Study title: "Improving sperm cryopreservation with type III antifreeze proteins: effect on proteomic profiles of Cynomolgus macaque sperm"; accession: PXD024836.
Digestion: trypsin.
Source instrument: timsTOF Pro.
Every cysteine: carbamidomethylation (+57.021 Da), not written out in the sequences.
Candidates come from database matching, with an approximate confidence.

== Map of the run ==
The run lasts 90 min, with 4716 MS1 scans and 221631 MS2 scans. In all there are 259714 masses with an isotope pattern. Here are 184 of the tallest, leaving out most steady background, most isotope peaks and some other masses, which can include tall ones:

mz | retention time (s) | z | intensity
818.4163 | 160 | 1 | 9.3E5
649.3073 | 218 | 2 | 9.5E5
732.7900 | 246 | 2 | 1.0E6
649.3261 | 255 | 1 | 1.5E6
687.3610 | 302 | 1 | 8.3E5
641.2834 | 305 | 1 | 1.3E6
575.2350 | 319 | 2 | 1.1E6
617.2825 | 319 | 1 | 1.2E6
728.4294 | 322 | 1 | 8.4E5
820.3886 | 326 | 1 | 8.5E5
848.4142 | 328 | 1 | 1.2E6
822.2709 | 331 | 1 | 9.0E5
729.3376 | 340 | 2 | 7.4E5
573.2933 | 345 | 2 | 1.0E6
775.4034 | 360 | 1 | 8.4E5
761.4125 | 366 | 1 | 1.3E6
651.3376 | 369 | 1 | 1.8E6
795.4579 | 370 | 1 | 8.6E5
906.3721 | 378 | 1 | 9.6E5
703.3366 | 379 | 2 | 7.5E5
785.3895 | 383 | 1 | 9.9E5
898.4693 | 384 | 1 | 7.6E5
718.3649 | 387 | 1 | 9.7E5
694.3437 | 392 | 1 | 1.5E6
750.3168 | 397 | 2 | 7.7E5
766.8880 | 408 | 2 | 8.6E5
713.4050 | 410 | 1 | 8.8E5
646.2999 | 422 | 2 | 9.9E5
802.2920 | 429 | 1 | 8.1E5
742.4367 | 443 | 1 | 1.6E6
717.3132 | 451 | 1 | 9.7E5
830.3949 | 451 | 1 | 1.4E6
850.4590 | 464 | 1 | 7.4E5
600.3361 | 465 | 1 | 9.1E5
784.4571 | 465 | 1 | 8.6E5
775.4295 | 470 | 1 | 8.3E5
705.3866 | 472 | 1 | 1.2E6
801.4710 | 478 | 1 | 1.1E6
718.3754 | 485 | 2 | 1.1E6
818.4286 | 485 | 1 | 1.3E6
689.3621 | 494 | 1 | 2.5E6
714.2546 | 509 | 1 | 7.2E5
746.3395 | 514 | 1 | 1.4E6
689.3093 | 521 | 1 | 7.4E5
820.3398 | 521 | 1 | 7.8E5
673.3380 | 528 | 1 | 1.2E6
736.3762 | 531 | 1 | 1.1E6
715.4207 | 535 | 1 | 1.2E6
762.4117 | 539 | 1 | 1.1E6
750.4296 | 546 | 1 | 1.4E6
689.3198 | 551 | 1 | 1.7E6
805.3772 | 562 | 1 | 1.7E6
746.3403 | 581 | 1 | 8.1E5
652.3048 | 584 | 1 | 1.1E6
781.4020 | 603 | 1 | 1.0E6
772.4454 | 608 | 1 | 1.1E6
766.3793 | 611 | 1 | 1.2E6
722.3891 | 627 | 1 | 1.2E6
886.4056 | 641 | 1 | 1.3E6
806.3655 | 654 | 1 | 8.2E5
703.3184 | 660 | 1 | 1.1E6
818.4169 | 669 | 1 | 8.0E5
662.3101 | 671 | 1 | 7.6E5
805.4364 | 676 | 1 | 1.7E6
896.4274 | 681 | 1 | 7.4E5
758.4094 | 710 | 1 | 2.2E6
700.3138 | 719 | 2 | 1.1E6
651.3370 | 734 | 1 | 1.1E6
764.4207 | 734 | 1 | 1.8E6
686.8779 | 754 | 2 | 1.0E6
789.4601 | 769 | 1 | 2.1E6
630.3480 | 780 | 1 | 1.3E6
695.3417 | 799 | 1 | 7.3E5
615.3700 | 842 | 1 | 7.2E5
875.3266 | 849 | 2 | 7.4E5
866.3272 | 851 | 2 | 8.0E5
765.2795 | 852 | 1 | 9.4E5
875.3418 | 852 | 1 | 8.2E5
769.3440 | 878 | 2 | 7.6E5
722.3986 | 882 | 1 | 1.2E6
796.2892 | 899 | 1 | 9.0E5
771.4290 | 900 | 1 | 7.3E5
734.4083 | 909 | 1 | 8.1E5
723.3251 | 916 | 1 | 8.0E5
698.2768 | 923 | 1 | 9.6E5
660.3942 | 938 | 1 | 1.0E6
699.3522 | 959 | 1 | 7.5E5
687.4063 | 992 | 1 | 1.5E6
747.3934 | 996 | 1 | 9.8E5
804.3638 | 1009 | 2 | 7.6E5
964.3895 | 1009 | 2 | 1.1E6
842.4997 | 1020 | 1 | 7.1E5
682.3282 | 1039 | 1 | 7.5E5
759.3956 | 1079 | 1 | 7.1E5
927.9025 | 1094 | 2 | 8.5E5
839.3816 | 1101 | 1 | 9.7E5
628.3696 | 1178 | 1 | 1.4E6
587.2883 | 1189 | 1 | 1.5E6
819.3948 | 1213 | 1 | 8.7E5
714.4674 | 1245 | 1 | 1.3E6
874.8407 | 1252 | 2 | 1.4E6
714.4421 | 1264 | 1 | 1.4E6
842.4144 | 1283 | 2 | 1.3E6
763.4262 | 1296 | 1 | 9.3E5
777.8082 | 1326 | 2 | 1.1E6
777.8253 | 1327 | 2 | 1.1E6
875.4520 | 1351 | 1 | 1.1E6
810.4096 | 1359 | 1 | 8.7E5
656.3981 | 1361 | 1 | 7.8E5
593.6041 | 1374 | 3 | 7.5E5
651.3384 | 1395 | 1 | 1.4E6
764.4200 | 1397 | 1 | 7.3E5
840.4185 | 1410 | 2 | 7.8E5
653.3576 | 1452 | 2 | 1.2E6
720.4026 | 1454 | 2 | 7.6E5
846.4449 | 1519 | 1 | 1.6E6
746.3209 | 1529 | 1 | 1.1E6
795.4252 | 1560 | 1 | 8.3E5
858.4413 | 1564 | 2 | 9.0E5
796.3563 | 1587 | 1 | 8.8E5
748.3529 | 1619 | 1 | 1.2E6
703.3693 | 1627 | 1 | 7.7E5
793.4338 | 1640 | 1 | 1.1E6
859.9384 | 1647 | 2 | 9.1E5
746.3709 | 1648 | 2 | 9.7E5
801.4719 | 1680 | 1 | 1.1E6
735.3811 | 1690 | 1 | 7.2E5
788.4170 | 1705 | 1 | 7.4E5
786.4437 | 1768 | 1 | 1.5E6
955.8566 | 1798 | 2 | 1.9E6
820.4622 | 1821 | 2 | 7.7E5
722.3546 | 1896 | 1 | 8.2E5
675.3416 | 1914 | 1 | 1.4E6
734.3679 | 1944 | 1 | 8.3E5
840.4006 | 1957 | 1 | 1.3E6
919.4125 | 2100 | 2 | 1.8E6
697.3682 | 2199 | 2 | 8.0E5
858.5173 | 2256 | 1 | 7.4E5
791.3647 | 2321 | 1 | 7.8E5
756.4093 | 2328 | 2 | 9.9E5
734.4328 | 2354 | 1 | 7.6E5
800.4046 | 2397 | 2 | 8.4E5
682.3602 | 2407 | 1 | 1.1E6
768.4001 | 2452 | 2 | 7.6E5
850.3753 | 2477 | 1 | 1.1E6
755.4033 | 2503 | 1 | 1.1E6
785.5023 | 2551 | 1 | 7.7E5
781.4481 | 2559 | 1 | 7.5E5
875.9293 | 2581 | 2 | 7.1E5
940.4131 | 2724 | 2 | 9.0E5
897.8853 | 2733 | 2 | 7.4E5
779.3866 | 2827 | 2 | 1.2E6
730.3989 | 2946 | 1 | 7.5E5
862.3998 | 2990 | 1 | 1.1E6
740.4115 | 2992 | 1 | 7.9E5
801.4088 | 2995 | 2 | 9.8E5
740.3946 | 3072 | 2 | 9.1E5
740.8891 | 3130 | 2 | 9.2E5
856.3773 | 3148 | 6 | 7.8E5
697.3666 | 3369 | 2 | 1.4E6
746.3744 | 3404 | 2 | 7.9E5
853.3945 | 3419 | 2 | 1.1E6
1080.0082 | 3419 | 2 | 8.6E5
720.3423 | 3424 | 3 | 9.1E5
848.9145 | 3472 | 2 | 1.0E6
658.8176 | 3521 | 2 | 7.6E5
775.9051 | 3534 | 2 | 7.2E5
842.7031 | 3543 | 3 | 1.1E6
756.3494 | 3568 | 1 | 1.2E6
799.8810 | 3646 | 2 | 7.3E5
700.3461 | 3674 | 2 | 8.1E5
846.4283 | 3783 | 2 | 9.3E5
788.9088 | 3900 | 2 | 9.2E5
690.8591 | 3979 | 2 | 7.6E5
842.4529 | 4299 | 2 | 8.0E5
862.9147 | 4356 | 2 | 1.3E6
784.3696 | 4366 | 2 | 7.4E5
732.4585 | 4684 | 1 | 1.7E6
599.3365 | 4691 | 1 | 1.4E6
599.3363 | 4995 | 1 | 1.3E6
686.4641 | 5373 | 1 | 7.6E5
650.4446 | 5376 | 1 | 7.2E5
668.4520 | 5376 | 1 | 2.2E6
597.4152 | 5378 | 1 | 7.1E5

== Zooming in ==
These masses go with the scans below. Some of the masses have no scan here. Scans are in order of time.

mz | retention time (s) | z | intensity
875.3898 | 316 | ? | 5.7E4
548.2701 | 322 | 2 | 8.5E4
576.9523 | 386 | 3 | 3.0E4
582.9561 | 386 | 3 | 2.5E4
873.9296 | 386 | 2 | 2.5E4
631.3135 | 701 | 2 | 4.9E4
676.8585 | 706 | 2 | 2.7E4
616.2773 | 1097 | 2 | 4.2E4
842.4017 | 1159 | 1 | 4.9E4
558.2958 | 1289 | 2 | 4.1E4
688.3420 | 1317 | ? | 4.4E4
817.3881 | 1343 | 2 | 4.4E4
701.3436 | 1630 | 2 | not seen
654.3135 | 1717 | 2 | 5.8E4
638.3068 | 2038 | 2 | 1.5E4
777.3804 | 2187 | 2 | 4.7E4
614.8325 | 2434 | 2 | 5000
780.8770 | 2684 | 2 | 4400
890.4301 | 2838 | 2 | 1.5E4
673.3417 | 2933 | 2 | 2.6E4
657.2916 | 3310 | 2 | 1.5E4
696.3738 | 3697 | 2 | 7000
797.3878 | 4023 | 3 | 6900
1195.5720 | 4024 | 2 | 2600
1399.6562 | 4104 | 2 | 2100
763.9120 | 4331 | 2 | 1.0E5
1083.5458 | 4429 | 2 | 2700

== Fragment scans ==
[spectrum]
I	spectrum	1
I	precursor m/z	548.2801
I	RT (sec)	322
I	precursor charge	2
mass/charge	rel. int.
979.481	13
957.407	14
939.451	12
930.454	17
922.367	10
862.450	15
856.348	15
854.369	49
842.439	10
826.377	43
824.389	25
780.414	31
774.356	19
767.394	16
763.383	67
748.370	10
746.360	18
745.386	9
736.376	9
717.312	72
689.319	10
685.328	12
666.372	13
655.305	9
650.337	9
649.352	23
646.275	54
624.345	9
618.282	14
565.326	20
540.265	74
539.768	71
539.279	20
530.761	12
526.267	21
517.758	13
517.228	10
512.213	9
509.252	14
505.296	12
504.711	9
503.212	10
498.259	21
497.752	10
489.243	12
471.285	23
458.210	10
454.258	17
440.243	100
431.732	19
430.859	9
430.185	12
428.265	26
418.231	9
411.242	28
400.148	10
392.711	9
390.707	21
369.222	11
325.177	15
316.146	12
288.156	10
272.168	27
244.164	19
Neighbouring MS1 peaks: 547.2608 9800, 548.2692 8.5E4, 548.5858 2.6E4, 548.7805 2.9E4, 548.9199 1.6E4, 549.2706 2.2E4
Top candidate: TDVNTHRPR, probability 99%
Peak labels:
| m/z | ion |
|---|---|
| 272.17 | y2 |
| 288.16 | a3 |
| 316.15 | b3 |
| 325.18 | y5-NH3²⁺ |
| 390.71 | y6²⁺ |
| 411.24 | y3-NH3 |
| 428.27 | y3 |
| 430.19 | b4 |
| 431.73 | y7-NH3²⁺ |
| 440.24 | y7²⁺ |
| 489.24 | y8-NH3²⁺ |
| 497.75 | y8²⁺ |
| 509.25 | int NTHR |
| 539.28 | precursor-H2O²⁺ |
| 539.77 | precursor-NH3²⁺ |
| 540.27 | precursor-NH3²⁺ 13C |
| 565.33 | y4 |
| 649.35 | y5-NH3 |
| 666.37 | y5 |
| 763.38 | y6-NH3 |
| 780.41 | y6 |
| 824.39 | b7 |
| 862.45 | y7-NH3 |

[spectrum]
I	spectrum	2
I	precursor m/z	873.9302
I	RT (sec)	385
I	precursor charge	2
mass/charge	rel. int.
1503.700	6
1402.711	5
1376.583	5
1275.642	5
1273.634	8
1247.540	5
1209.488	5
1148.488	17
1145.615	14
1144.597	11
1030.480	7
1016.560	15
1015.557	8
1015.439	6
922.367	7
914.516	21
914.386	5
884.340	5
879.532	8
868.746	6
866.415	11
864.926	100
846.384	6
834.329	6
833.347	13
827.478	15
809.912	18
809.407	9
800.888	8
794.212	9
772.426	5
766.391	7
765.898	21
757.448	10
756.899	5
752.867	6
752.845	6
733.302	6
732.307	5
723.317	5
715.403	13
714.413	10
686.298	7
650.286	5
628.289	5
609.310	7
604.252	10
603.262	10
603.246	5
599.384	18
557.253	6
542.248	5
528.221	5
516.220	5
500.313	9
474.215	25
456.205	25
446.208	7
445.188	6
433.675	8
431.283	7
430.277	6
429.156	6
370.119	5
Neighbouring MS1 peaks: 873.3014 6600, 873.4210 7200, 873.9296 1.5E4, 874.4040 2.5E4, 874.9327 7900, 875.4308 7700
Top candidate: ESKEEETSIDVAGKPK, probability 99%
Peak labels:
| m/z | ion |
|---|---|
| 456.21 | b4-H2O |
| 474.22 | b4 |
| 500.31 | y5 |
| 599.38 | y6 |
| 603.26 | b5 |
| 714.41 | y7 |
| 732.31 | b6 |
| 756.90 | y14-H2O²⁺ |
| 765.90 | y14²⁺ |
| 800.89 | b15²⁺ |
| 809.41 | y15²⁺ |
| 827.48 | y8 |
| 833.35 | b7 |
| 864.93 | precursor-H2O²⁺ |
| 914.52 | y9 |
| 1015.44 | b9-H2O |
| 1015.56 | y10 |
| 1144.60 | y11 |
| 1148.49 | b10 |
| 1247.54 | b11 |
| 1273.63 | y12 |
| 1402.71 | y13 |
| 1503.70 | b14 |

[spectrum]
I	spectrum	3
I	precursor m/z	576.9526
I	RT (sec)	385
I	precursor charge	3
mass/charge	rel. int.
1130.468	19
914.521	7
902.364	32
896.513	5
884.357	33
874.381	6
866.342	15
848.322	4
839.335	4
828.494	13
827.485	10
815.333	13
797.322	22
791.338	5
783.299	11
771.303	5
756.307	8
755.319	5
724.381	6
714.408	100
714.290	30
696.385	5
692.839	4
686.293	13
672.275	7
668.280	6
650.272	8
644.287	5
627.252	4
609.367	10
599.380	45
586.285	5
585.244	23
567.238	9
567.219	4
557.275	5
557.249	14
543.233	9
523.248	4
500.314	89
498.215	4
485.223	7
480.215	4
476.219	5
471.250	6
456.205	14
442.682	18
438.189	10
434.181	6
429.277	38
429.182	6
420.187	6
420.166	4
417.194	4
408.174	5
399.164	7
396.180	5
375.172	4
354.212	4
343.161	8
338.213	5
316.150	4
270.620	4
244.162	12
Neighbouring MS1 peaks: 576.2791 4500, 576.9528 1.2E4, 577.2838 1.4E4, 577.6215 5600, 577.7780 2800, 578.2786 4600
Relative to scan 2, this peptide measures about 18.01 Da lighter. The peaks in common include that scan's y5, y6, y7, y8 and y9. Shifted by that mass: scan 2's b4 to 456.21, b5 to 585.24, b6 to 714.29, b7 to 815.33, b10 to 1130.47.
Top candidate: (pyro)-ESKEEETSIDVAGKPK, probability 65%
Peak labels:
| m/z | ion |
|---|---|
| 244.16 | y2 |
| 354.21 | int AGKP |
| 399.16 | b7-H2O²⁺ |
| 408.17 | b7²⁺ |
| 417.19 | int TSID |
| 429.28 | y4 |
| 438.19 | b4-H2O |
| 442.68 | b8-H2O²⁺ |
| 456.21 | b4 |
| 500.31 | y5 |
| 557.25 | a5 |
| 567.24 | b5-H2O |
| 585.24 | b5 |
| 599.38 | y6 |
| 686.29 | a6 |
| 692.84 | y13-H2O²⁺ |
| 696.39 | y7-H2O |
| 714.29 | b6 |
| 714.41 | y7 |
| 797.32 | b7-H2O |
| 815.33 | b7 |
| 827.49 | y8 |
| 884.36 | b8-H2O |
| 896.51 | y9-H2O |
| 902.36 | b8 |
| 914.52 | y9 |
| 1130.47 | b10 |

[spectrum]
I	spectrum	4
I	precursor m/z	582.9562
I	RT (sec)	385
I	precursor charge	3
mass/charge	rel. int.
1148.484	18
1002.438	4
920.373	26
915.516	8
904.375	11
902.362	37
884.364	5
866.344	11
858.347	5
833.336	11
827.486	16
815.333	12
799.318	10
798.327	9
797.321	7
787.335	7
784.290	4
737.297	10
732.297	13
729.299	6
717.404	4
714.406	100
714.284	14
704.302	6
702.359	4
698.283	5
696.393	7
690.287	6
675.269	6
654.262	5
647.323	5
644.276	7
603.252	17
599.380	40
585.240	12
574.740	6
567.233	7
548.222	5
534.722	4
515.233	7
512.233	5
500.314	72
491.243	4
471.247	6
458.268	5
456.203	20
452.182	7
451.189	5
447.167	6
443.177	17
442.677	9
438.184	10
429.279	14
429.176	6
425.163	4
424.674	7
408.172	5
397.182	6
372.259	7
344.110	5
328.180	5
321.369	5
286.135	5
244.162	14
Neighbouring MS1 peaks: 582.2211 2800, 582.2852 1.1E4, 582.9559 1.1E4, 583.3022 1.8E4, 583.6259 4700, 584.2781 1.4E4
The same neutral mass as scan 2, at another charge and at about the same time. Recurring here: that scan's b5, b6, b7, b10, y5, y6, y7 and y8.
Top candidate: ESKEEETSIDVAGKPK, probability 99%
Peak labels:
| m/z | ion |
|---|---|
| 244.16 | y2 |
| 286.14 | int DVA |
| 328.18 | int IDV |
| 372.26 | y3 |
| 408.17 | b7-H2O²⁺ |
| 429.28 | y4 |
| 447.17 | int EETS |
| 452.18 | b8-NH3²⁺ |
| 456.20 | b4-H2O |
| 500.31 | y5 |
| 574.74 | b10²⁺ |
| 585.24 | b5-H2O |
| 599.38 | y6 |
| 603.25 | b5 |
| 696.39 | y7-H2O |
| 704.30 | a6 |
| 714.28 | b6-H2O |
| 714.41 | y7 |
| 732.30 | b6 |
| 815.33 | b7-H2O |
| 827.49 | y8 |
| 833.34 | b7 |
| 902.36 | b8-H2O |
| 920.37 | b8 |
| 1148.48 | b10 |

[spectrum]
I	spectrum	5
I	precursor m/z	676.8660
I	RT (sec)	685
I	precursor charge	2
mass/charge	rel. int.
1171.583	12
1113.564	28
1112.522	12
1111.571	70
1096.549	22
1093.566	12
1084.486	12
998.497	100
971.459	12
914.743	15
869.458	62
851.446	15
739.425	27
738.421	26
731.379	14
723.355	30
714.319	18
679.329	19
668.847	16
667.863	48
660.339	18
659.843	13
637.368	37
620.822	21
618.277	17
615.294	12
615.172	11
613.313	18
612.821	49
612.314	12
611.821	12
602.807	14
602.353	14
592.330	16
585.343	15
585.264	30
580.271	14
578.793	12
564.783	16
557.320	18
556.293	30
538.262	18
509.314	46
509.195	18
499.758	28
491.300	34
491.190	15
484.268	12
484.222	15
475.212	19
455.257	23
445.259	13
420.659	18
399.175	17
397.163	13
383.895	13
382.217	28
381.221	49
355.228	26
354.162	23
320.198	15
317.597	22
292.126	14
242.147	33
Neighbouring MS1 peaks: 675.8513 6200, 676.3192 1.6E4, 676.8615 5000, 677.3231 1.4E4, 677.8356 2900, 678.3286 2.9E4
Top candidate: LQLEMTQKPHK, probability 99%
Peak labels:
| m/z | ion |
|---|---|
| 242.15 | b2 |
| 355.23 | b3 |
| 381.22 | y3 |
| 455.26 | int TQKP |
| 484.27 | b4 |
| 491.30 | y4-H2O |
| 499.76 | y8²⁺ |
| 509.31 | y4 |
| 556.29 | y9²⁺ |
| 611.82 | y10-NH3²⁺ |
| 637.37 | y5 |
| 667.86 | precursor-H2O²⁺ |
| 738.42 | y6 |
| 851.45 | y7-H2O |
| 869.46 | y7 |
| 998.50 | y8 |
| 1093.57 | y9-H2O |
| 1111.57 | y9 |

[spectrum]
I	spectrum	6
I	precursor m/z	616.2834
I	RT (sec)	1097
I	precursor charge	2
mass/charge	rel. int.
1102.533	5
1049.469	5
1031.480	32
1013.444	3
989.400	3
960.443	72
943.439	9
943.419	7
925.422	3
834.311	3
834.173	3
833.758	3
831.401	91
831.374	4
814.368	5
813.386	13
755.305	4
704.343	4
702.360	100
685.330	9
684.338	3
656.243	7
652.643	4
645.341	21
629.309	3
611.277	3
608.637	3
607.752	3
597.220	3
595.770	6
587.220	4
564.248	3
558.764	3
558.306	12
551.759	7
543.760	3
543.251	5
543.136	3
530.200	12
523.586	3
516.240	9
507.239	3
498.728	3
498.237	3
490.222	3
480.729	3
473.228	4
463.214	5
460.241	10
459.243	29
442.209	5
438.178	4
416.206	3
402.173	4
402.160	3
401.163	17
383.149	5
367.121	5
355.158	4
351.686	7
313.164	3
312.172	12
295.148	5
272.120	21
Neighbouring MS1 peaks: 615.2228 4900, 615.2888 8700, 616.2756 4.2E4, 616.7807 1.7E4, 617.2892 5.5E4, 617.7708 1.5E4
Top candidate: (ac)-SAAEEGSVFHR, probability 99%
Peak labels:
| m/z | ion |
|---|---|
| 272.12 | b3 |
| 295.15 | y2-NH3 |
| 312.17 | y2 |
| 351.69 | y6²⁺ |
| 383.15 | b4-H2O |
| 401.16 | b4 |
| 416.21 | y7²⁺ |
| 442.21 | y3-NH3 |
| 459.24 | y3 |
| 480.73 | y8²⁺ |
| 507.24 | y9-H2O²⁺ |
| 516.24 | y9²⁺ |
| 530.20 | b5 |
| 543.25 | y10-NH3²⁺ |
| 551.76 | y10²⁺ |
| 558.31 | y4 |
| 587.22 | b6 |
| 645.34 | y5 |
| 656.24 | b7-H2O |
| 684.34 | y6-H2O |
| 685.33 | y6-NH3 |
| 702.36 | y6 |
| 755.31 | b8-H2O |
| 813.39 | y7-H2O |
| 814.37 | y7-NH3 |
| 831.40 | y7 |
| 943.42 | y8-NH3 |
| 960.44 | y8 |
| 1031.48 | y9 |
| 1102.53 | y10 |

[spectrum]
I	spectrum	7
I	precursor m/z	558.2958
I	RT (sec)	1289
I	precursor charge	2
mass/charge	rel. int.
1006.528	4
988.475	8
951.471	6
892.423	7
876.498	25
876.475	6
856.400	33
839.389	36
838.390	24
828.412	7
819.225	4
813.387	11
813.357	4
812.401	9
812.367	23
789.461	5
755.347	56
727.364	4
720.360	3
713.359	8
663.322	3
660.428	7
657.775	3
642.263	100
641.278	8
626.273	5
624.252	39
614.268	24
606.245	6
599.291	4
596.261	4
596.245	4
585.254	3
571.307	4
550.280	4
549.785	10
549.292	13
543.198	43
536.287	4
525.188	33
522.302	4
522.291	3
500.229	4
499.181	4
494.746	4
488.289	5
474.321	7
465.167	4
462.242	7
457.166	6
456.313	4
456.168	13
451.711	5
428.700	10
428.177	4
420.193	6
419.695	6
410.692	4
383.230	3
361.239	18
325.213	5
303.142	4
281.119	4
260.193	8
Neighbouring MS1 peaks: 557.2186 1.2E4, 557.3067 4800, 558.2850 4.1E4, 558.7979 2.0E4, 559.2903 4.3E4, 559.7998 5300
Top candidate: QE(-h2o)SESVLTLK, probability 85%
Peak labels:
| m/z | ion |
|---|---|
| 260.19 | y2 |
| 361.24 | y3 |
| 456.17 | b4 |
| 456.31 | y4-H2O |
| 474.32 | y4 |
| 525.19 | b5-H2O |
| 543.20 | b5 |
| 549.29 | precursor-H2O²⁺ |
| 549.79 | precursor-NH3²⁺ |
| 614.27 | a6 |
| 624.25 | b6-H2O |
| 642.26 | b6 |
| 660.43 | y6 |
| 755.35 | b7 |
| 789.46 | y7 |
| 838.39 | b8-H2O |
| 856.40 | b8 |
| 876.50 | y8 |
| 951.47 | b9-H2O |

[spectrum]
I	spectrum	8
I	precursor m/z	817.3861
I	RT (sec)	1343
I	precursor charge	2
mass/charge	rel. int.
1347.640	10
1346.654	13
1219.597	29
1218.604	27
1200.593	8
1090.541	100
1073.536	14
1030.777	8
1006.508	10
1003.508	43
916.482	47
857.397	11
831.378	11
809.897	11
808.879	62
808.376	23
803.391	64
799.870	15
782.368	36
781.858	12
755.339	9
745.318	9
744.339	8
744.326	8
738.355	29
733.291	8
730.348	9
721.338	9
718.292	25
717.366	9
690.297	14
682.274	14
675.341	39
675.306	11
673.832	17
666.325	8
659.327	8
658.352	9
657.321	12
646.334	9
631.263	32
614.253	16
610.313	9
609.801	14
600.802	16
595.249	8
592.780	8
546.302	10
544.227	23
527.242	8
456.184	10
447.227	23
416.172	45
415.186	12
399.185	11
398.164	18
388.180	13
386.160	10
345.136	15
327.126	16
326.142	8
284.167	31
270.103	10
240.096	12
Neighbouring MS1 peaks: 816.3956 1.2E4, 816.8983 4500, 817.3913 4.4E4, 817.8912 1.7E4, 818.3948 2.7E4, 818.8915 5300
Top candidate: ASEGAQSSLQEVYHK, probability 99%
Peak labels:
| m/z | ion |
|---|---|
| 270.10 | b3-H2O |
| 284.17 | y2 |
| 327.13 | b4-H2O |
| 345.14 | b4 |
| 386.16 | int EGAQ |
| 388.18 | a5 |
| 398.16 | b5-H2O |
| 416.17 | b5 |
| 447.23 | y3 |
| 544.23 | b6 |
| 546.30 | y4 |
| 600.80 | y10-H2O²⁺ |
| 609.80 | y10²⁺ |
| 631.26 | b7 |
| 657.32 | y5-H2O |
| 673.83 | y12²⁺ |
| 675.34 | y5 |
| 690.30 | a8 |
| 718.29 | b8 |
| 738.36 | y13²⁺ |
| 744.34 | b14²⁺ |
| 781.86 | y14²⁺ |
| 803.39 | y6 |
| 808.38 | precursor-H2O²⁺ |
| 808.88 | precursor-NH3²⁺ |
| 831.38 | b9 |
| 916.48 | y7 |
| 1003.51 | y8 |
| 1073.54 | y9-NH3 |
| 1090.54 | y9 |
| 1200.59 | y10-H2O |
| 1218.60 | y10 |
| 1219.60 | y10 13C |
| 1346.65 | y12 |

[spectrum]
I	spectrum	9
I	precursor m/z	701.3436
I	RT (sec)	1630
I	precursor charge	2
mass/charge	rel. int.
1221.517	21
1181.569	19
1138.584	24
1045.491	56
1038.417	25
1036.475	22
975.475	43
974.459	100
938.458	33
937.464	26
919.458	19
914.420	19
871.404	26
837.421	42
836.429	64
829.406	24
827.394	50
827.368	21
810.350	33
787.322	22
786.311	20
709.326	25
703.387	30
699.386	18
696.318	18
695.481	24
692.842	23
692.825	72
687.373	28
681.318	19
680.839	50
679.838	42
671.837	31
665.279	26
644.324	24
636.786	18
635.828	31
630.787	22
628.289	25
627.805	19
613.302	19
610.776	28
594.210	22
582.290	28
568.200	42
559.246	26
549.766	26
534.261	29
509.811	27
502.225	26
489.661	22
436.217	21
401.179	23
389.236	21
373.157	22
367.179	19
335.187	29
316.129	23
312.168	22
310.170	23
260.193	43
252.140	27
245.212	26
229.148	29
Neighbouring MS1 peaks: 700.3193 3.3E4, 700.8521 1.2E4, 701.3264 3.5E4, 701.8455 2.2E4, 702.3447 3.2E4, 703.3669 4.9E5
Top candidate: NK(carb)AAFHDWELK, probability 90%
Peak labels:
| m/z | ion |
|---|---|
| 260.19 | y2 |
| 389.24 | y3 |
| 549.77 | y9-H2O²⁺ |
| 628.29 | b10²⁺ |
| 644.32 | y10²⁺ |
| 692.83 | precursor-NH3²⁺ |
| 810.35 | b7-NH3 |
| 827.37 | b7 |
| 827.39 | y6 |
| 974.46 | y7 |
| 1045.49 | y8 |

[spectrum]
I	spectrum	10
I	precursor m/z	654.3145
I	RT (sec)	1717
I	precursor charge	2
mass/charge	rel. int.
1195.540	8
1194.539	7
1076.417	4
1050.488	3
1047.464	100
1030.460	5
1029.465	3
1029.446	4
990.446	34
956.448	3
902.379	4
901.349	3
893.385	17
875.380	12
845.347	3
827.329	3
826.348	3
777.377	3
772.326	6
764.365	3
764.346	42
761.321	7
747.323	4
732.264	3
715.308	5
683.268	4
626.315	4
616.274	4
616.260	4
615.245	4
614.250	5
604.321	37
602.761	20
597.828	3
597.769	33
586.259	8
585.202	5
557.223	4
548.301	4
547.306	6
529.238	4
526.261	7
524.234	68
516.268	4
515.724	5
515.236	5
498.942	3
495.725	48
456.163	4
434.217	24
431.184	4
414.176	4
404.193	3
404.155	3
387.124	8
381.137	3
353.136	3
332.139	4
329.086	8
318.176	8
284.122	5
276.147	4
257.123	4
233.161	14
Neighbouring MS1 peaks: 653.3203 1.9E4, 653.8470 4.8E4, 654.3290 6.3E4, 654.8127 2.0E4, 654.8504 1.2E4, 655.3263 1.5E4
Top candidate: LFGPECGLSAEK, probability 99%
Peak labels:
| m/z | ion |
|---|---|
| 233.16 | a2 |
| 276.15 | y2 |
| 284.12 | int GPE |
| 318.18 | b3 |
| 431.18 | int FGPE |
| 434.22 | y4 |
| 495.73 | y9²⁺ |
| 515.24 | y10-H2O²⁺ |
| 515.72 | y10-NH3²⁺ |
| 524.23 | y10²⁺ |
| 526.26 | b5-H2O |
| 547.31 | y5 |
| 597.77 | y11²⁺ |
| 604.32 | y6 |
| 747.32 | y7-NH3 |
| 761.32 | b7 |
| 764.37 | y7 |
| 875.38 | y8-H2O |
| 893.39 | y8 |
| 990.45 | y9 |
| 1029.47 | y10-H2O |
| 1047.46 | y10 |
| 1194.54 | y11 |
| 1195.54 | y11 13C |

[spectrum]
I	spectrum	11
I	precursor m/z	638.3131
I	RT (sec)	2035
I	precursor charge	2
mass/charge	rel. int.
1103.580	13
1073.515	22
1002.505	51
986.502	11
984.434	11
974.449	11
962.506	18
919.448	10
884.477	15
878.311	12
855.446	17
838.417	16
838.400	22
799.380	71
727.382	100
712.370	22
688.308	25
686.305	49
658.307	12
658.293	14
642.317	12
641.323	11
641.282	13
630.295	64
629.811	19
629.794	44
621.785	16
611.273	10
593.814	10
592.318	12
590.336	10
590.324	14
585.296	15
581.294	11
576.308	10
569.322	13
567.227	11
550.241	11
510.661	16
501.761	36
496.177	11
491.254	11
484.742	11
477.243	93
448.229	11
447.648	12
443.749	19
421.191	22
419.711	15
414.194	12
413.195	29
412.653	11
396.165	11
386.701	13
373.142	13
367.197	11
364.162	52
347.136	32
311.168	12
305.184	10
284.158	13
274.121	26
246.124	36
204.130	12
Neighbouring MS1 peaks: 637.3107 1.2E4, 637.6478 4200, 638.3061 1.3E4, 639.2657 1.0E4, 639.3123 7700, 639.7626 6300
Top candidate: CLFQHILCGK, probability 99%
Peak labels:
| m/z | ion |
|---|---|
| 204.13 | y2 |
| 246.12 | a2 |
| 274.12 | b2 |
| 347.14 | y3-NH3 |
| 364.16 | y3 |
| 419.71 | y7-NH3²⁺ |
| 421.19 | b3 |
| 448.23 | b7-NH3²⁺ |
| 477.24 | y4 |
| 501.76 | y8²⁺ |
| 590.34 | y5 |
| 629.81 | precursor-NH3²⁺ |
| 658.31 | a5 |
| 686.31 | b5 |
| 727.38 | y6 |
| 799.38 | b6 |
| 838.42 | y7-NH3 |
| 855.45 | y7 |
| 1002.51 | y8 |

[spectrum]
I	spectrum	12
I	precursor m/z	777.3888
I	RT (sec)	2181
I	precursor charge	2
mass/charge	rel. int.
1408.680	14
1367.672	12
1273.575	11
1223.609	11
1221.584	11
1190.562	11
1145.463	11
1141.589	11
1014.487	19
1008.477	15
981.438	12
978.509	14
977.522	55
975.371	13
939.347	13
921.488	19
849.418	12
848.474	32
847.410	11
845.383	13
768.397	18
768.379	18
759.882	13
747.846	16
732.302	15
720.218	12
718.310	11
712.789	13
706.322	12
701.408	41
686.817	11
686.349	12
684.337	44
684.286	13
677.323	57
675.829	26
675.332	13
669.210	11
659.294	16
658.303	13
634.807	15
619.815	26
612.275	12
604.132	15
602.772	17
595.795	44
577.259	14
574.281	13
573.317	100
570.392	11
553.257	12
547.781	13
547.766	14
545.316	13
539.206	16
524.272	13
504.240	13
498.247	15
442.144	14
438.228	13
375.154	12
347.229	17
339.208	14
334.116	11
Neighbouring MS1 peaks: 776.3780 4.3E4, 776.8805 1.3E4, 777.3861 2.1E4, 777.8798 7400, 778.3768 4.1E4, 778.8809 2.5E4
Top candidate: SVENFEFKPELSK, probability 99%
Peak labels:
| m/z | ion |
|---|---|
| 347.23 | y3 |
| 573.32 | y5 |
| 577.26 | b5 |
| 619.82 | y10²⁺ |
| 675.33 | y11-H2O²⁺ |
| 675.83 | y11-NH3²⁺ |
| 684.34 | y11²⁺ |
| 701.41 | y6 |
| 768.38 | precursor-H2O²⁺ |
| 848.47 | y7 |
| 977.52 | y8 |
| 981.44 | b8 |
| 1221.58 | y10-NH3 |
| 1367.67 | y11 |

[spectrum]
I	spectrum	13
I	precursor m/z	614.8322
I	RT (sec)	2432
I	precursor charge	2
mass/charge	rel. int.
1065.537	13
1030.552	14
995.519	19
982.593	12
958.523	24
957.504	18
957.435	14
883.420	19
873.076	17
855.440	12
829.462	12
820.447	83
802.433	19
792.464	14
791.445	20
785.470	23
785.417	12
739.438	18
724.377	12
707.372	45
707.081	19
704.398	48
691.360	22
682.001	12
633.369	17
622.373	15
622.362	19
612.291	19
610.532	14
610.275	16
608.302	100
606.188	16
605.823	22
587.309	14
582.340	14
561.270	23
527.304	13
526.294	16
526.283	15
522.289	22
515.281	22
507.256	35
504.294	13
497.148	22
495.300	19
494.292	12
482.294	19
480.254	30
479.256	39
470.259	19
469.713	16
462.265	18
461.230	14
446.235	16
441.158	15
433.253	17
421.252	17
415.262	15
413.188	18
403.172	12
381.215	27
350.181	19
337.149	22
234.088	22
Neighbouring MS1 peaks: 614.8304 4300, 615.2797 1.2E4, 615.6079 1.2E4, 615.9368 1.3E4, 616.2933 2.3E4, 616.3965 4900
Top candidate: SLAHLVTCLSK, probability 99%
Peak labels:
| m/z | ion |
|---|---|
| 421.25 | int AHLV |
| 479.26 | y8²⁺ |
| 507.26 | y4 |
| 605.82 | precursor-H2O²⁺ |
| 608.30 | y5 |
| 704.40 | b7-H2O |
| 707.37 | y6 |
| 802.43 | y7-H2O |
| 820.45 | y7 |
| 957.50 | y8 |
| 995.52 | b9 |

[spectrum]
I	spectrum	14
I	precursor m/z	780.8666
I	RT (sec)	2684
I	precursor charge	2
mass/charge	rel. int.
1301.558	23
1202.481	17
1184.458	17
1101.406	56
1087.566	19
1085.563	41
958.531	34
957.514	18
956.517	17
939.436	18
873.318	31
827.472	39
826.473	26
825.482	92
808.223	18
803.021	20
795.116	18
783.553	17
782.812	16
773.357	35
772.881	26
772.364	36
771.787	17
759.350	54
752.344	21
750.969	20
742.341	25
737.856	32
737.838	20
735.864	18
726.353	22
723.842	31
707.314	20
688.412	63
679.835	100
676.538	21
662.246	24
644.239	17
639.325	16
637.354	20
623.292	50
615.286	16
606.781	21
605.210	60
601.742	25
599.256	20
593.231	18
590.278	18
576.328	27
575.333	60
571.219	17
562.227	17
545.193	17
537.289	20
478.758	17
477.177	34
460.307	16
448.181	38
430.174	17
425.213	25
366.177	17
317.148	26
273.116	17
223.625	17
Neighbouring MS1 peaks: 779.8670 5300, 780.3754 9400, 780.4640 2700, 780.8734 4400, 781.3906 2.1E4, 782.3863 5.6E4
Top candidate: SDLCEMHIDTVLK, probability 99%
Peak labels:
| m/z | ion |
|---|---|
| 366.18 | int HID |
| 460.31 | y4 |
| 478.76 | y8²⁺ |
| 575.33 | y5 |
| 601.74 | b10²⁺ |
| 605.21 | b5 |
| 623.29 | y10²⁺ |
| 679.84 | y11²⁺ |
| 688.41 | y6 |
| 772.36 | precursor-NH3²⁺ |
| 825.48 | y7 |
| 873.32 | b7 |
| 956.52 | y8 |
| 957.51 | y8 13C |
| 1085.56 | y9 |
| 1101.41 | b9 |
| 1184.46 | b10-H2O |
| 1202.48 | b10 |
| 1301.56 | b11 |

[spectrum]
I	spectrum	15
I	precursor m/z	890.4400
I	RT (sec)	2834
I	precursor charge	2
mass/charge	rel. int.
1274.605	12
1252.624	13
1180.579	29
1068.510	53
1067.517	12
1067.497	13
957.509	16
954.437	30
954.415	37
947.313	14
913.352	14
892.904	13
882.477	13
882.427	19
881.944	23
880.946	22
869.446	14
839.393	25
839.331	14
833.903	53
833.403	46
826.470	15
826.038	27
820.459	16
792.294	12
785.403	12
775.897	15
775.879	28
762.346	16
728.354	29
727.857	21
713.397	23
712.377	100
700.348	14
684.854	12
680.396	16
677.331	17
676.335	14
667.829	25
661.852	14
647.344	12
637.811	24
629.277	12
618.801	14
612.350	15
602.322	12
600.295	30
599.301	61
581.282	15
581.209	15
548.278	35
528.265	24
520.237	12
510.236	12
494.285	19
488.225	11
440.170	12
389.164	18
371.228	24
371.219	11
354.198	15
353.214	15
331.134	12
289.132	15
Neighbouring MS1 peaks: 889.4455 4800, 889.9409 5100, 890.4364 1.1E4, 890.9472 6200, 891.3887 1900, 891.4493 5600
Top candidate: LPTSEALLDYQCQIK with an M+1 precursor, probability 30% or LPTSEALLDYQ(deam)CQIK, probability 5%
The extra dalton could be deamidation or an isotope peak.
Peak labels for the leading candidate:
| m/z | ion |
|---|---|
| 371.23 | y3-NH3 |
| 389.16 | int TSEA |
| 520.24 | int LDYQ |
| 528.27 | b5 |
| 548.28 | y4 |
| 581.28 | b6-H2O |
| 599.30 | b6 |
| 676.34 | y5 |
| 712.38 | b7 |
| 775.88 | y13-H2O²⁺ |
| 833.40 | y14²⁺ |
| 833.90 | y14²⁺ 13C |
| 839.39 | y6 |
| 880.95 | precursor-H2O²⁺ |
| 954.44 | y7 |
| 1067.52 | y8 |
| 1180.58 | y9 |

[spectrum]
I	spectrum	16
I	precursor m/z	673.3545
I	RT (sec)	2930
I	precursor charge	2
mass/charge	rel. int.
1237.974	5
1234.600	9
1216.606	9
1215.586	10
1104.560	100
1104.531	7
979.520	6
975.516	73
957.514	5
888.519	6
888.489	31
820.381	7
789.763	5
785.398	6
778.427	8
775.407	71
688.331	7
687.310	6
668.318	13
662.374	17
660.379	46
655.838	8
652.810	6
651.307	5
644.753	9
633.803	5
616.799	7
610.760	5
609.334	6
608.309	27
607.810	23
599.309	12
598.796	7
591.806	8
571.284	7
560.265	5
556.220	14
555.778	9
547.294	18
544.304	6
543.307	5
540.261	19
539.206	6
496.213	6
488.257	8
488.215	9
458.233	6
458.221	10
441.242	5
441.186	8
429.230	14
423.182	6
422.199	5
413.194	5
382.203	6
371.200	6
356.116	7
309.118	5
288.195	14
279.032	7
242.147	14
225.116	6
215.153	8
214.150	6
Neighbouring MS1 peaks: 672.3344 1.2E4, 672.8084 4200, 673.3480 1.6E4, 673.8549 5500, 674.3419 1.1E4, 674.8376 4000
Top candidate: IQESLDLMQLR, probability 99%
Peak labels:
| m/z | ion |
|---|---|
| 214.15 | a2 |
| 242.15 | b2 |
| 429.23 | int SLDL |
| 458.22 | b4 |
| 488.22 | int DLMQ |
| 547.29 | y4 |
| 607.81 | y10-H2O²⁺ |
| 608.31 | y10-H2O²⁺ 13C |
| 660.38 | y5 |
| 668.32 | b6-H2O |
| 775.41 | y6 |
| 888.49 | y7 |
| 957.51 | y8-H2O |
| 975.52 | y8 |
| 1104.56 | y9 |
| 1215.59 | y10-NH3 |

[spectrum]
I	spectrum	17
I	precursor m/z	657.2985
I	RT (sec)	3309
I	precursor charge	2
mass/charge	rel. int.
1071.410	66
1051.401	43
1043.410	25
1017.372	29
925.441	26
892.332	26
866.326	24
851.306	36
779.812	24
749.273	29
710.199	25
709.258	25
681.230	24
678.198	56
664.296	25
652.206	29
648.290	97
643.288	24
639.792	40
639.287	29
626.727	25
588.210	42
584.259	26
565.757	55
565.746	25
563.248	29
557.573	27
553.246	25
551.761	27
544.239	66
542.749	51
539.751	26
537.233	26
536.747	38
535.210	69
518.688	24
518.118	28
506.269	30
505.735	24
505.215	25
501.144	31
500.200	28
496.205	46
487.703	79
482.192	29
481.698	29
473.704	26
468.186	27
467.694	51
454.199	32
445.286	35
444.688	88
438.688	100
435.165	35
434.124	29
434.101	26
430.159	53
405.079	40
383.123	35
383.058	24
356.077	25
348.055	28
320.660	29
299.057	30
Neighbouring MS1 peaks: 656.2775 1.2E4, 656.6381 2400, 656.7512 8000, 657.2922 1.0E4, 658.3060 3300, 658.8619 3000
Top candidate: unassigned

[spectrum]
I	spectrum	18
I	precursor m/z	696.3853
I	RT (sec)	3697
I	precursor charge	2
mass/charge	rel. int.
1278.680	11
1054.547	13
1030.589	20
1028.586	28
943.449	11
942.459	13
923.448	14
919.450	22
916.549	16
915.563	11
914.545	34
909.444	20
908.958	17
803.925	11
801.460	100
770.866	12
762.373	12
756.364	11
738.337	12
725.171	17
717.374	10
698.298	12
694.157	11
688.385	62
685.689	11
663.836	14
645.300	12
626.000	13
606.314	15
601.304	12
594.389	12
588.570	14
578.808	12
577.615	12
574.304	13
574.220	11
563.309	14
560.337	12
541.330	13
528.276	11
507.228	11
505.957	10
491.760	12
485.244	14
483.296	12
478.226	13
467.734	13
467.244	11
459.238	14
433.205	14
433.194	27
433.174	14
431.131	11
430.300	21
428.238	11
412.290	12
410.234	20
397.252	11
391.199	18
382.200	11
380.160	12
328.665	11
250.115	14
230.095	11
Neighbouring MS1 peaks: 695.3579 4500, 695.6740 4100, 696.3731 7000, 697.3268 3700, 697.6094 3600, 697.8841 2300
Top candidate: LSYNIIEEIAVK, probability 99%
Peak labels:
| m/z | ion |
|---|---|
| 412.29 | y4-H2O |
| 430.30 | y4 |
| 478.23 | b4 |
| 541.33 | y5-H2O |
| 688.39 | y6 |
| 801.46 | y7 |
| 914.55 | y8 |
| 1028.59 | y9 |
| 1278.68 | y11 |

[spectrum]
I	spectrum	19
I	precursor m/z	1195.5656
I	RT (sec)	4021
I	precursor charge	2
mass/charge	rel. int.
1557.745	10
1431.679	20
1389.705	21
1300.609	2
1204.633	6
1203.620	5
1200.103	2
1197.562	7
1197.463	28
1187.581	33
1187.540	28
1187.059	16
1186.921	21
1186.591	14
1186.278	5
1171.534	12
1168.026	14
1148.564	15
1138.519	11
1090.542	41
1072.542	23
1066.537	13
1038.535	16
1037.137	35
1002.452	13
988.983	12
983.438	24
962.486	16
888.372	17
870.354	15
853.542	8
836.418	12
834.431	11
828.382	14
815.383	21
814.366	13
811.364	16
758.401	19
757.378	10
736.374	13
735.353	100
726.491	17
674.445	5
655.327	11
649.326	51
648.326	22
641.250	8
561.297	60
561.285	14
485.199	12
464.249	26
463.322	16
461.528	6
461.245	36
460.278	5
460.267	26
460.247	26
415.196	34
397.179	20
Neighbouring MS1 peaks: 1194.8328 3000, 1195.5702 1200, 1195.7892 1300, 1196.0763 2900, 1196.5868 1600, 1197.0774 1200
Top candidate: EWVEDTQLWIQQVSSTPSTR, probability 99%
Peak labels:
| m/z | ion |
|---|---|
| 397.18 | b3-H2O |
| 415.20 | b3 |
| 460.25 | y4 |
| 561.30 | y5 |
| 641.25 | b5-H2O |
| 648.33 | y6 |
| 735.35 | y7 |
| 834.43 | y8 |
| 870.35 | b7-H2O |
| 888.37 | b7 |
| 962.49 | y9 |
| 983.44 | b8-H2O |
| 1072.54 | y10-H2O |
| 1090.54 | y10 |
| 1186.59 | precursor-H2O²⁺ |
| 1187.06 | precursor-NH3²⁺ |
| 1187.54 | b9 |
| 1203.62 | y11 |
| 1204.63 | y11 13C |
| 1300.61 | b10 |
| 1389.71 | y12 |

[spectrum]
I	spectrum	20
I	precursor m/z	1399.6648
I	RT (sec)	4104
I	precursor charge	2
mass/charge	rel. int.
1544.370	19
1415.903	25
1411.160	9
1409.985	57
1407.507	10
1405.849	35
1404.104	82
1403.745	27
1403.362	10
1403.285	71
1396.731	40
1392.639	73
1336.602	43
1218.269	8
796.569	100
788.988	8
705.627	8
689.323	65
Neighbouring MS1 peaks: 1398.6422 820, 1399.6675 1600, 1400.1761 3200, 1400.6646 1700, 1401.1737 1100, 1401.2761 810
Top candidate: not identified

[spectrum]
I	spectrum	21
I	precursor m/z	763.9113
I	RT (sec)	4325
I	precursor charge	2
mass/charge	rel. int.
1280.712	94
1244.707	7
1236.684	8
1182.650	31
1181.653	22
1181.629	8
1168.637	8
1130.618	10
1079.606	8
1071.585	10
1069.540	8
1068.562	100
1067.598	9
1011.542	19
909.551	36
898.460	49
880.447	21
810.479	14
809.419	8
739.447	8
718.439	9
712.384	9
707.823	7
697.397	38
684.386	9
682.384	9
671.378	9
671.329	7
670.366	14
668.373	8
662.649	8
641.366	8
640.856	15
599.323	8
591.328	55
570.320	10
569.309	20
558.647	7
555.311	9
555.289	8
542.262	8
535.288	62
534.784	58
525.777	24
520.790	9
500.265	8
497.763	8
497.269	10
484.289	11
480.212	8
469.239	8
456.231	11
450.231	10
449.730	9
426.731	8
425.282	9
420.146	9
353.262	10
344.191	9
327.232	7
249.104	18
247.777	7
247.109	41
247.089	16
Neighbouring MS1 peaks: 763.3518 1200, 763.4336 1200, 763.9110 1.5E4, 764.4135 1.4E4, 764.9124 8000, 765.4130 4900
Top candidate: EEIKPVMALGIVPM, probability 85%
Peak labels:
| m/z | ion |
|---|---|
| 247.11 | y2 |
| 449.73 | b8²⁺ |
| 450.23 | b8²⁺ 13C |
| 497.27 | b9-H2O²⁺ |
| 497.76 | b9-NH3²⁺ |
| 500.27 | b4 |
| 525.78 | b10-H2O²⁺ |
| 534.78 | b10²⁺ |
| 535.29 | b10²⁺ 13C |
| 591.33 | b11²⁺ |
| 640.86 | b12²⁺ |
| 809.42 | b7-H2O |
| 880.45 | b8-H2O |
| 898.46 | b8 |
| 1011.54 | b9 |
| 1068.56 | b10 |
| 1181.65 | b11 |
| 1182.65 | b11 13C |
| 1280.71 | b12 |

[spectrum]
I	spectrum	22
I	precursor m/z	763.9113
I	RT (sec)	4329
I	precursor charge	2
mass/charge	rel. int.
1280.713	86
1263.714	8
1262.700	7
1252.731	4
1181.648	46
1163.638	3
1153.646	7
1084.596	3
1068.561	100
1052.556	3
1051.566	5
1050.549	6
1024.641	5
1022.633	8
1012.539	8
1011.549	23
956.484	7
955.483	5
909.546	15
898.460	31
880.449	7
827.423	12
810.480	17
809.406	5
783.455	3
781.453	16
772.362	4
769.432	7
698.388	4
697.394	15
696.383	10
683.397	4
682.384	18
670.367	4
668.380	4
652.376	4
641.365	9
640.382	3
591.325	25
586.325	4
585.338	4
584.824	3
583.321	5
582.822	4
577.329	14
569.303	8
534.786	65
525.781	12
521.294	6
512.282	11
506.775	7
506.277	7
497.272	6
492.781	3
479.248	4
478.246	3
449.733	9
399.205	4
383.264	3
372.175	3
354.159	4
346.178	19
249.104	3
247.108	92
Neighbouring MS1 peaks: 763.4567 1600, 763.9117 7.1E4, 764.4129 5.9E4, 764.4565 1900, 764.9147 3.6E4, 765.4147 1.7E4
The same precursor as scan 21 and at about the same time. Recurring here: that scan's b8²⁺, b9, b10, b10²⁺, b11, b11²⁺, b12 and y2.
Top candidate: EEIKPVMALGIVPM, probability 99%
Peak labels:
| m/z | ion |
|---|---|
| 247.11 | y2 |
| 346.18 | y3 |
| 354.16 | b3-H2O |
| 372.18 | b3 |
| 399.21 | int PVMA |
| 449.73 | b8²⁺ |
| 497.27 | b9-H2O²⁺ |
| 506.28 | b9²⁺ |
| 506.78 | b9²⁺ 13C |
| 512.28 | int PVMAL |
| 525.78 | b10-H2O²⁺ |
| 534.79 | b10²⁺ |
| 569.30 | int PVMALG |
| 591.33 | b11²⁺ |
| 696.38 | b6 |
| 809.41 | b7-H2O |
| 827.42 | b7 |
| 880.45 | b8-H2O |
| 898.46 | b8 |
| 1011.55 | b9 |
| 1050.55 | b10-H2O |
| 1068.56 | b10 |
| 1153.65 | a11 |
| 1163.64 | b11-H2O |
| 1181.65 | b11 |
| 1262.70 | b12-H2O |
| 1280.71 | b12 |

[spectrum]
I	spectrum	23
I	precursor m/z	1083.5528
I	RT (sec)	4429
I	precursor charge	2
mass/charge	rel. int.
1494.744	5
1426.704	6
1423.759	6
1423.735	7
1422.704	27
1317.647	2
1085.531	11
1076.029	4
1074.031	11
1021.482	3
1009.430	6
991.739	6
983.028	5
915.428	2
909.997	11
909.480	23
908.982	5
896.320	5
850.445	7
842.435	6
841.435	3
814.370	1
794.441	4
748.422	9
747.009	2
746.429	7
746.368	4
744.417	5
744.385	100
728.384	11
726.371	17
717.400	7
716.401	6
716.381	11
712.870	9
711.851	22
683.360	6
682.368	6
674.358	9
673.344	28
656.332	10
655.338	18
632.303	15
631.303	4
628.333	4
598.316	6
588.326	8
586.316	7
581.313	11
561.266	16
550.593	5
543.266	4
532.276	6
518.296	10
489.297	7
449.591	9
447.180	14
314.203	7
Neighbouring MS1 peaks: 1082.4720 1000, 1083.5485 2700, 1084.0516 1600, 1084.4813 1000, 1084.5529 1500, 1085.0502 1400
Top candidate: SDFPLLAPPTNYGLYEQLK, probability 90%
Peak labels:
| m/z | ion |
|---|---|
| 447.18 | b4 |
| 655.34 | b6-H2O |
| 673.34 | b6 |
| 711.85 | y12²⁺ |
| 726.37 | b7-H2O |
| 744.39 | b7 |
| 841.44 | b8 |
| 908.98 | y16²⁺ |
| 1422.70 | y12 |

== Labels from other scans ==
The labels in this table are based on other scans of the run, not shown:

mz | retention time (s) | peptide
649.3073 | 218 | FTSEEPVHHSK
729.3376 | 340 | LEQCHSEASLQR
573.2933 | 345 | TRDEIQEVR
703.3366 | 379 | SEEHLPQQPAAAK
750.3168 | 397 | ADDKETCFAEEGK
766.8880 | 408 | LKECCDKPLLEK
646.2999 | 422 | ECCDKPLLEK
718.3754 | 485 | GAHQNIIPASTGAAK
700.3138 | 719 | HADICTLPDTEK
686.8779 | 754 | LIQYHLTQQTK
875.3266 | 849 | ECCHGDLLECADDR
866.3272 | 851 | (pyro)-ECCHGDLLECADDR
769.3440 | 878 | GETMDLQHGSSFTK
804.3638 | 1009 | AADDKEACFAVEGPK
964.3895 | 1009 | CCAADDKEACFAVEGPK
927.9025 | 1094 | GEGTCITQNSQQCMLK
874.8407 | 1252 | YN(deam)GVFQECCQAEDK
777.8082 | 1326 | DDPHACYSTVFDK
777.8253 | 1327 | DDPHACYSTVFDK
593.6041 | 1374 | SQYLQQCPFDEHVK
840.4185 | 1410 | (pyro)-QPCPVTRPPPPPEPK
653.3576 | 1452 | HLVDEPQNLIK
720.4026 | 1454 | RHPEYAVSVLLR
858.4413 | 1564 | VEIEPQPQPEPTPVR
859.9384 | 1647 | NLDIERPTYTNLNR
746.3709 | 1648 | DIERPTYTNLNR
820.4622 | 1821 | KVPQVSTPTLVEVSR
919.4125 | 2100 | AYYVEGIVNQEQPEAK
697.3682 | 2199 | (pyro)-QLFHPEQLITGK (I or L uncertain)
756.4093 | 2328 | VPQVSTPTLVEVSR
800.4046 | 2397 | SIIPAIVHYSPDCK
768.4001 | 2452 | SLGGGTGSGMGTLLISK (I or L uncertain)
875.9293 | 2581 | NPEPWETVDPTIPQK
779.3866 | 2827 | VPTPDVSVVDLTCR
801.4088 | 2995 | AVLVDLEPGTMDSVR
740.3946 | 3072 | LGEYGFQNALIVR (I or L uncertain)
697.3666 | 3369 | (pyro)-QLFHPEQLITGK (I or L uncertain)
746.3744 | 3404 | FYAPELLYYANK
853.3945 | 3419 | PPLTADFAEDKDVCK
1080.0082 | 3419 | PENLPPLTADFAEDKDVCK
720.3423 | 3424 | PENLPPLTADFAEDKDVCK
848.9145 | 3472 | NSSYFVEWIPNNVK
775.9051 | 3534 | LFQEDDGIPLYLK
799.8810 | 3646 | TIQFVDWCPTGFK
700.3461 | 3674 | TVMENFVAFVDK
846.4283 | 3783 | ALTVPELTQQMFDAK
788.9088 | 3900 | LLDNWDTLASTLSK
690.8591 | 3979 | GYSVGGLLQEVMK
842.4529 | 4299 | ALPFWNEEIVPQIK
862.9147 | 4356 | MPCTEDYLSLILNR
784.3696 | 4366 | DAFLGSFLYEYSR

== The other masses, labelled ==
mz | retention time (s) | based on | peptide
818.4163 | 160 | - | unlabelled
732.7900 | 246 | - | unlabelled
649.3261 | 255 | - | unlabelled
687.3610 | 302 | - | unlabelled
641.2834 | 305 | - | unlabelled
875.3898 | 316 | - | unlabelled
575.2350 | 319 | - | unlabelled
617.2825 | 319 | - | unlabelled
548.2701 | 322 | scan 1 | TDVNTHRPR
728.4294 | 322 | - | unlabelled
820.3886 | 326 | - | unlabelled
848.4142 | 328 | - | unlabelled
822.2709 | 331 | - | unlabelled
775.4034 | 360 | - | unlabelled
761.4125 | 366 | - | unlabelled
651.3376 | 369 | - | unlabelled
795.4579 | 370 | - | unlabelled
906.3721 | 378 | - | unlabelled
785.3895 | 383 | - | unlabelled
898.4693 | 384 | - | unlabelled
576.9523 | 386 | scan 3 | (pyro)-ESKEEETSIDVAGKPK (uncertain)
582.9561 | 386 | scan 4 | ESKEEETSIDVAGKPK
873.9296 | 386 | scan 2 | ESKEEETSIDVAGKPK
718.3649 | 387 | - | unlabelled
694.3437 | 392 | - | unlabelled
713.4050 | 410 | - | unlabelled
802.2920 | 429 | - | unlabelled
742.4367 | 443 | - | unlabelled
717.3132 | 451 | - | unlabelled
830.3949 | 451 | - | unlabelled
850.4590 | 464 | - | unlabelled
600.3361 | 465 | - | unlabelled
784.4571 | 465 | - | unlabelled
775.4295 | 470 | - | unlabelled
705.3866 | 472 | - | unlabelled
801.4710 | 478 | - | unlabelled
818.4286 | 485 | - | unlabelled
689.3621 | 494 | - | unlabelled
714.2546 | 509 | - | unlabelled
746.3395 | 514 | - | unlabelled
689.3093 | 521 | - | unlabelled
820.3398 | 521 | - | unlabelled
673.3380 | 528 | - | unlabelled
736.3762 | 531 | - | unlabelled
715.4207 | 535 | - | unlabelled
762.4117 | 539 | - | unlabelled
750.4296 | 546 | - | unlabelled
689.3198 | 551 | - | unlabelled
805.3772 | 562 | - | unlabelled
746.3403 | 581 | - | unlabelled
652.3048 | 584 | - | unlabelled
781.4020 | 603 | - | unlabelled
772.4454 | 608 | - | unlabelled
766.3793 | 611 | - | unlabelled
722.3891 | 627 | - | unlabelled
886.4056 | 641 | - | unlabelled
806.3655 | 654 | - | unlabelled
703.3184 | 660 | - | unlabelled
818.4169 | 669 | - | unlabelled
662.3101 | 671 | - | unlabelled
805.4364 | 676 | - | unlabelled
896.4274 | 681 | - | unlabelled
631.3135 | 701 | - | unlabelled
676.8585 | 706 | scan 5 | LQLEMTQKPHK
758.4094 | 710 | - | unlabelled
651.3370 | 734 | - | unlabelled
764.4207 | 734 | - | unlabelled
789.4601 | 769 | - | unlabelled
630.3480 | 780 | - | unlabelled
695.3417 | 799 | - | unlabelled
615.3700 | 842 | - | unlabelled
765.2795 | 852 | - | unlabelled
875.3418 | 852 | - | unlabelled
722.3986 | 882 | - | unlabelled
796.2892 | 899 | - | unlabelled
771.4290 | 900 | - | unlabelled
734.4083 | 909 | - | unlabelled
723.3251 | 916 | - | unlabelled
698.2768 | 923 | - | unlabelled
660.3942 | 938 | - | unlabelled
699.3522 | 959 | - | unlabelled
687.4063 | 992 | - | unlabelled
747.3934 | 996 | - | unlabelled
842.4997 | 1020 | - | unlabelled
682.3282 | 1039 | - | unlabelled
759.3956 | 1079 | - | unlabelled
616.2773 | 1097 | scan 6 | (ac)-SAAEEGSVFHR
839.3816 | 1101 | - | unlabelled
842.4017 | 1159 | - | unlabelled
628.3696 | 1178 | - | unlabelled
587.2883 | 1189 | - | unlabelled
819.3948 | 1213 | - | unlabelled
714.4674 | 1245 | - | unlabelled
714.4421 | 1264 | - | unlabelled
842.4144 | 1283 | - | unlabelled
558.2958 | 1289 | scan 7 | QE(-h2o)SESVLTLK
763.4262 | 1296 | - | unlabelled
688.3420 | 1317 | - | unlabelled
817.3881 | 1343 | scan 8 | ASEGAQSSLQEVYHK
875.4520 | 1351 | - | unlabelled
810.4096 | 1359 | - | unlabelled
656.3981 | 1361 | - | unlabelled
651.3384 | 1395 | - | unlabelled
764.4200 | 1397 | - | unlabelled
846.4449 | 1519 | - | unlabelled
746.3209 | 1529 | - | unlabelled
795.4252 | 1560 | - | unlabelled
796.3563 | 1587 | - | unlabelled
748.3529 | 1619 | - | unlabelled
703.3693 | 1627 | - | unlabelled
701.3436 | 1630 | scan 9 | NK(carb)AAFHDWELK
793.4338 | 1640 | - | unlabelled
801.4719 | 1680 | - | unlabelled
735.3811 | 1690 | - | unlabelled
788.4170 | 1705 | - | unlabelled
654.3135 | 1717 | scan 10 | LFGPECGLSAEK
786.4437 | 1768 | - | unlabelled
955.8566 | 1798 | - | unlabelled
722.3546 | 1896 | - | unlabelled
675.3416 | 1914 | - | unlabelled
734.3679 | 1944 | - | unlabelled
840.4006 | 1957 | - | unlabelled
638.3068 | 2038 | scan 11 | CLFQHILCGK
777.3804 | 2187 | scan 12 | SVENFEFKPELSK
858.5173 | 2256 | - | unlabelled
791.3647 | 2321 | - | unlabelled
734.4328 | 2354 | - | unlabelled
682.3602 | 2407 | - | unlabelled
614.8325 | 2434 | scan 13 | SLAHLVTCLSK
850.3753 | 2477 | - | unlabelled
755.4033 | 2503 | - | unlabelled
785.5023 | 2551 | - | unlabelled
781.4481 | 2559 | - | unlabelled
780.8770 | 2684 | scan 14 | SDLCEMHIDTVLK
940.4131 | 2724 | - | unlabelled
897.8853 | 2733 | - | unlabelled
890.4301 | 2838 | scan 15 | LPTSEALLDYQCQIK with an M+1 precursor (only a guess)
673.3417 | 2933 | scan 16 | IQESLDLMQLR
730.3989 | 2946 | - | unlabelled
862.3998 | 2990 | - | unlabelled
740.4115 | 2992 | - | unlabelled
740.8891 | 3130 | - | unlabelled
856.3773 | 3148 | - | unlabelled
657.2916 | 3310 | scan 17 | unlabelled
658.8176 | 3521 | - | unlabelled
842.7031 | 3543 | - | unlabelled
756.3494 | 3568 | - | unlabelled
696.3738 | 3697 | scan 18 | LSYNIIEEIAVK
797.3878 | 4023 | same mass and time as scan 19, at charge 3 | EWVEDTQLWIQQVSSTPSTR
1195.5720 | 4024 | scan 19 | EWVEDTQLWIQQVSSTPSTR
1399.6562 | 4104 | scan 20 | unlabelled
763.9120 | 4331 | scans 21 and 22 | EEIKPVMALGIVPM
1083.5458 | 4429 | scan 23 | SDFPLLAPPTNYGLYEQLK
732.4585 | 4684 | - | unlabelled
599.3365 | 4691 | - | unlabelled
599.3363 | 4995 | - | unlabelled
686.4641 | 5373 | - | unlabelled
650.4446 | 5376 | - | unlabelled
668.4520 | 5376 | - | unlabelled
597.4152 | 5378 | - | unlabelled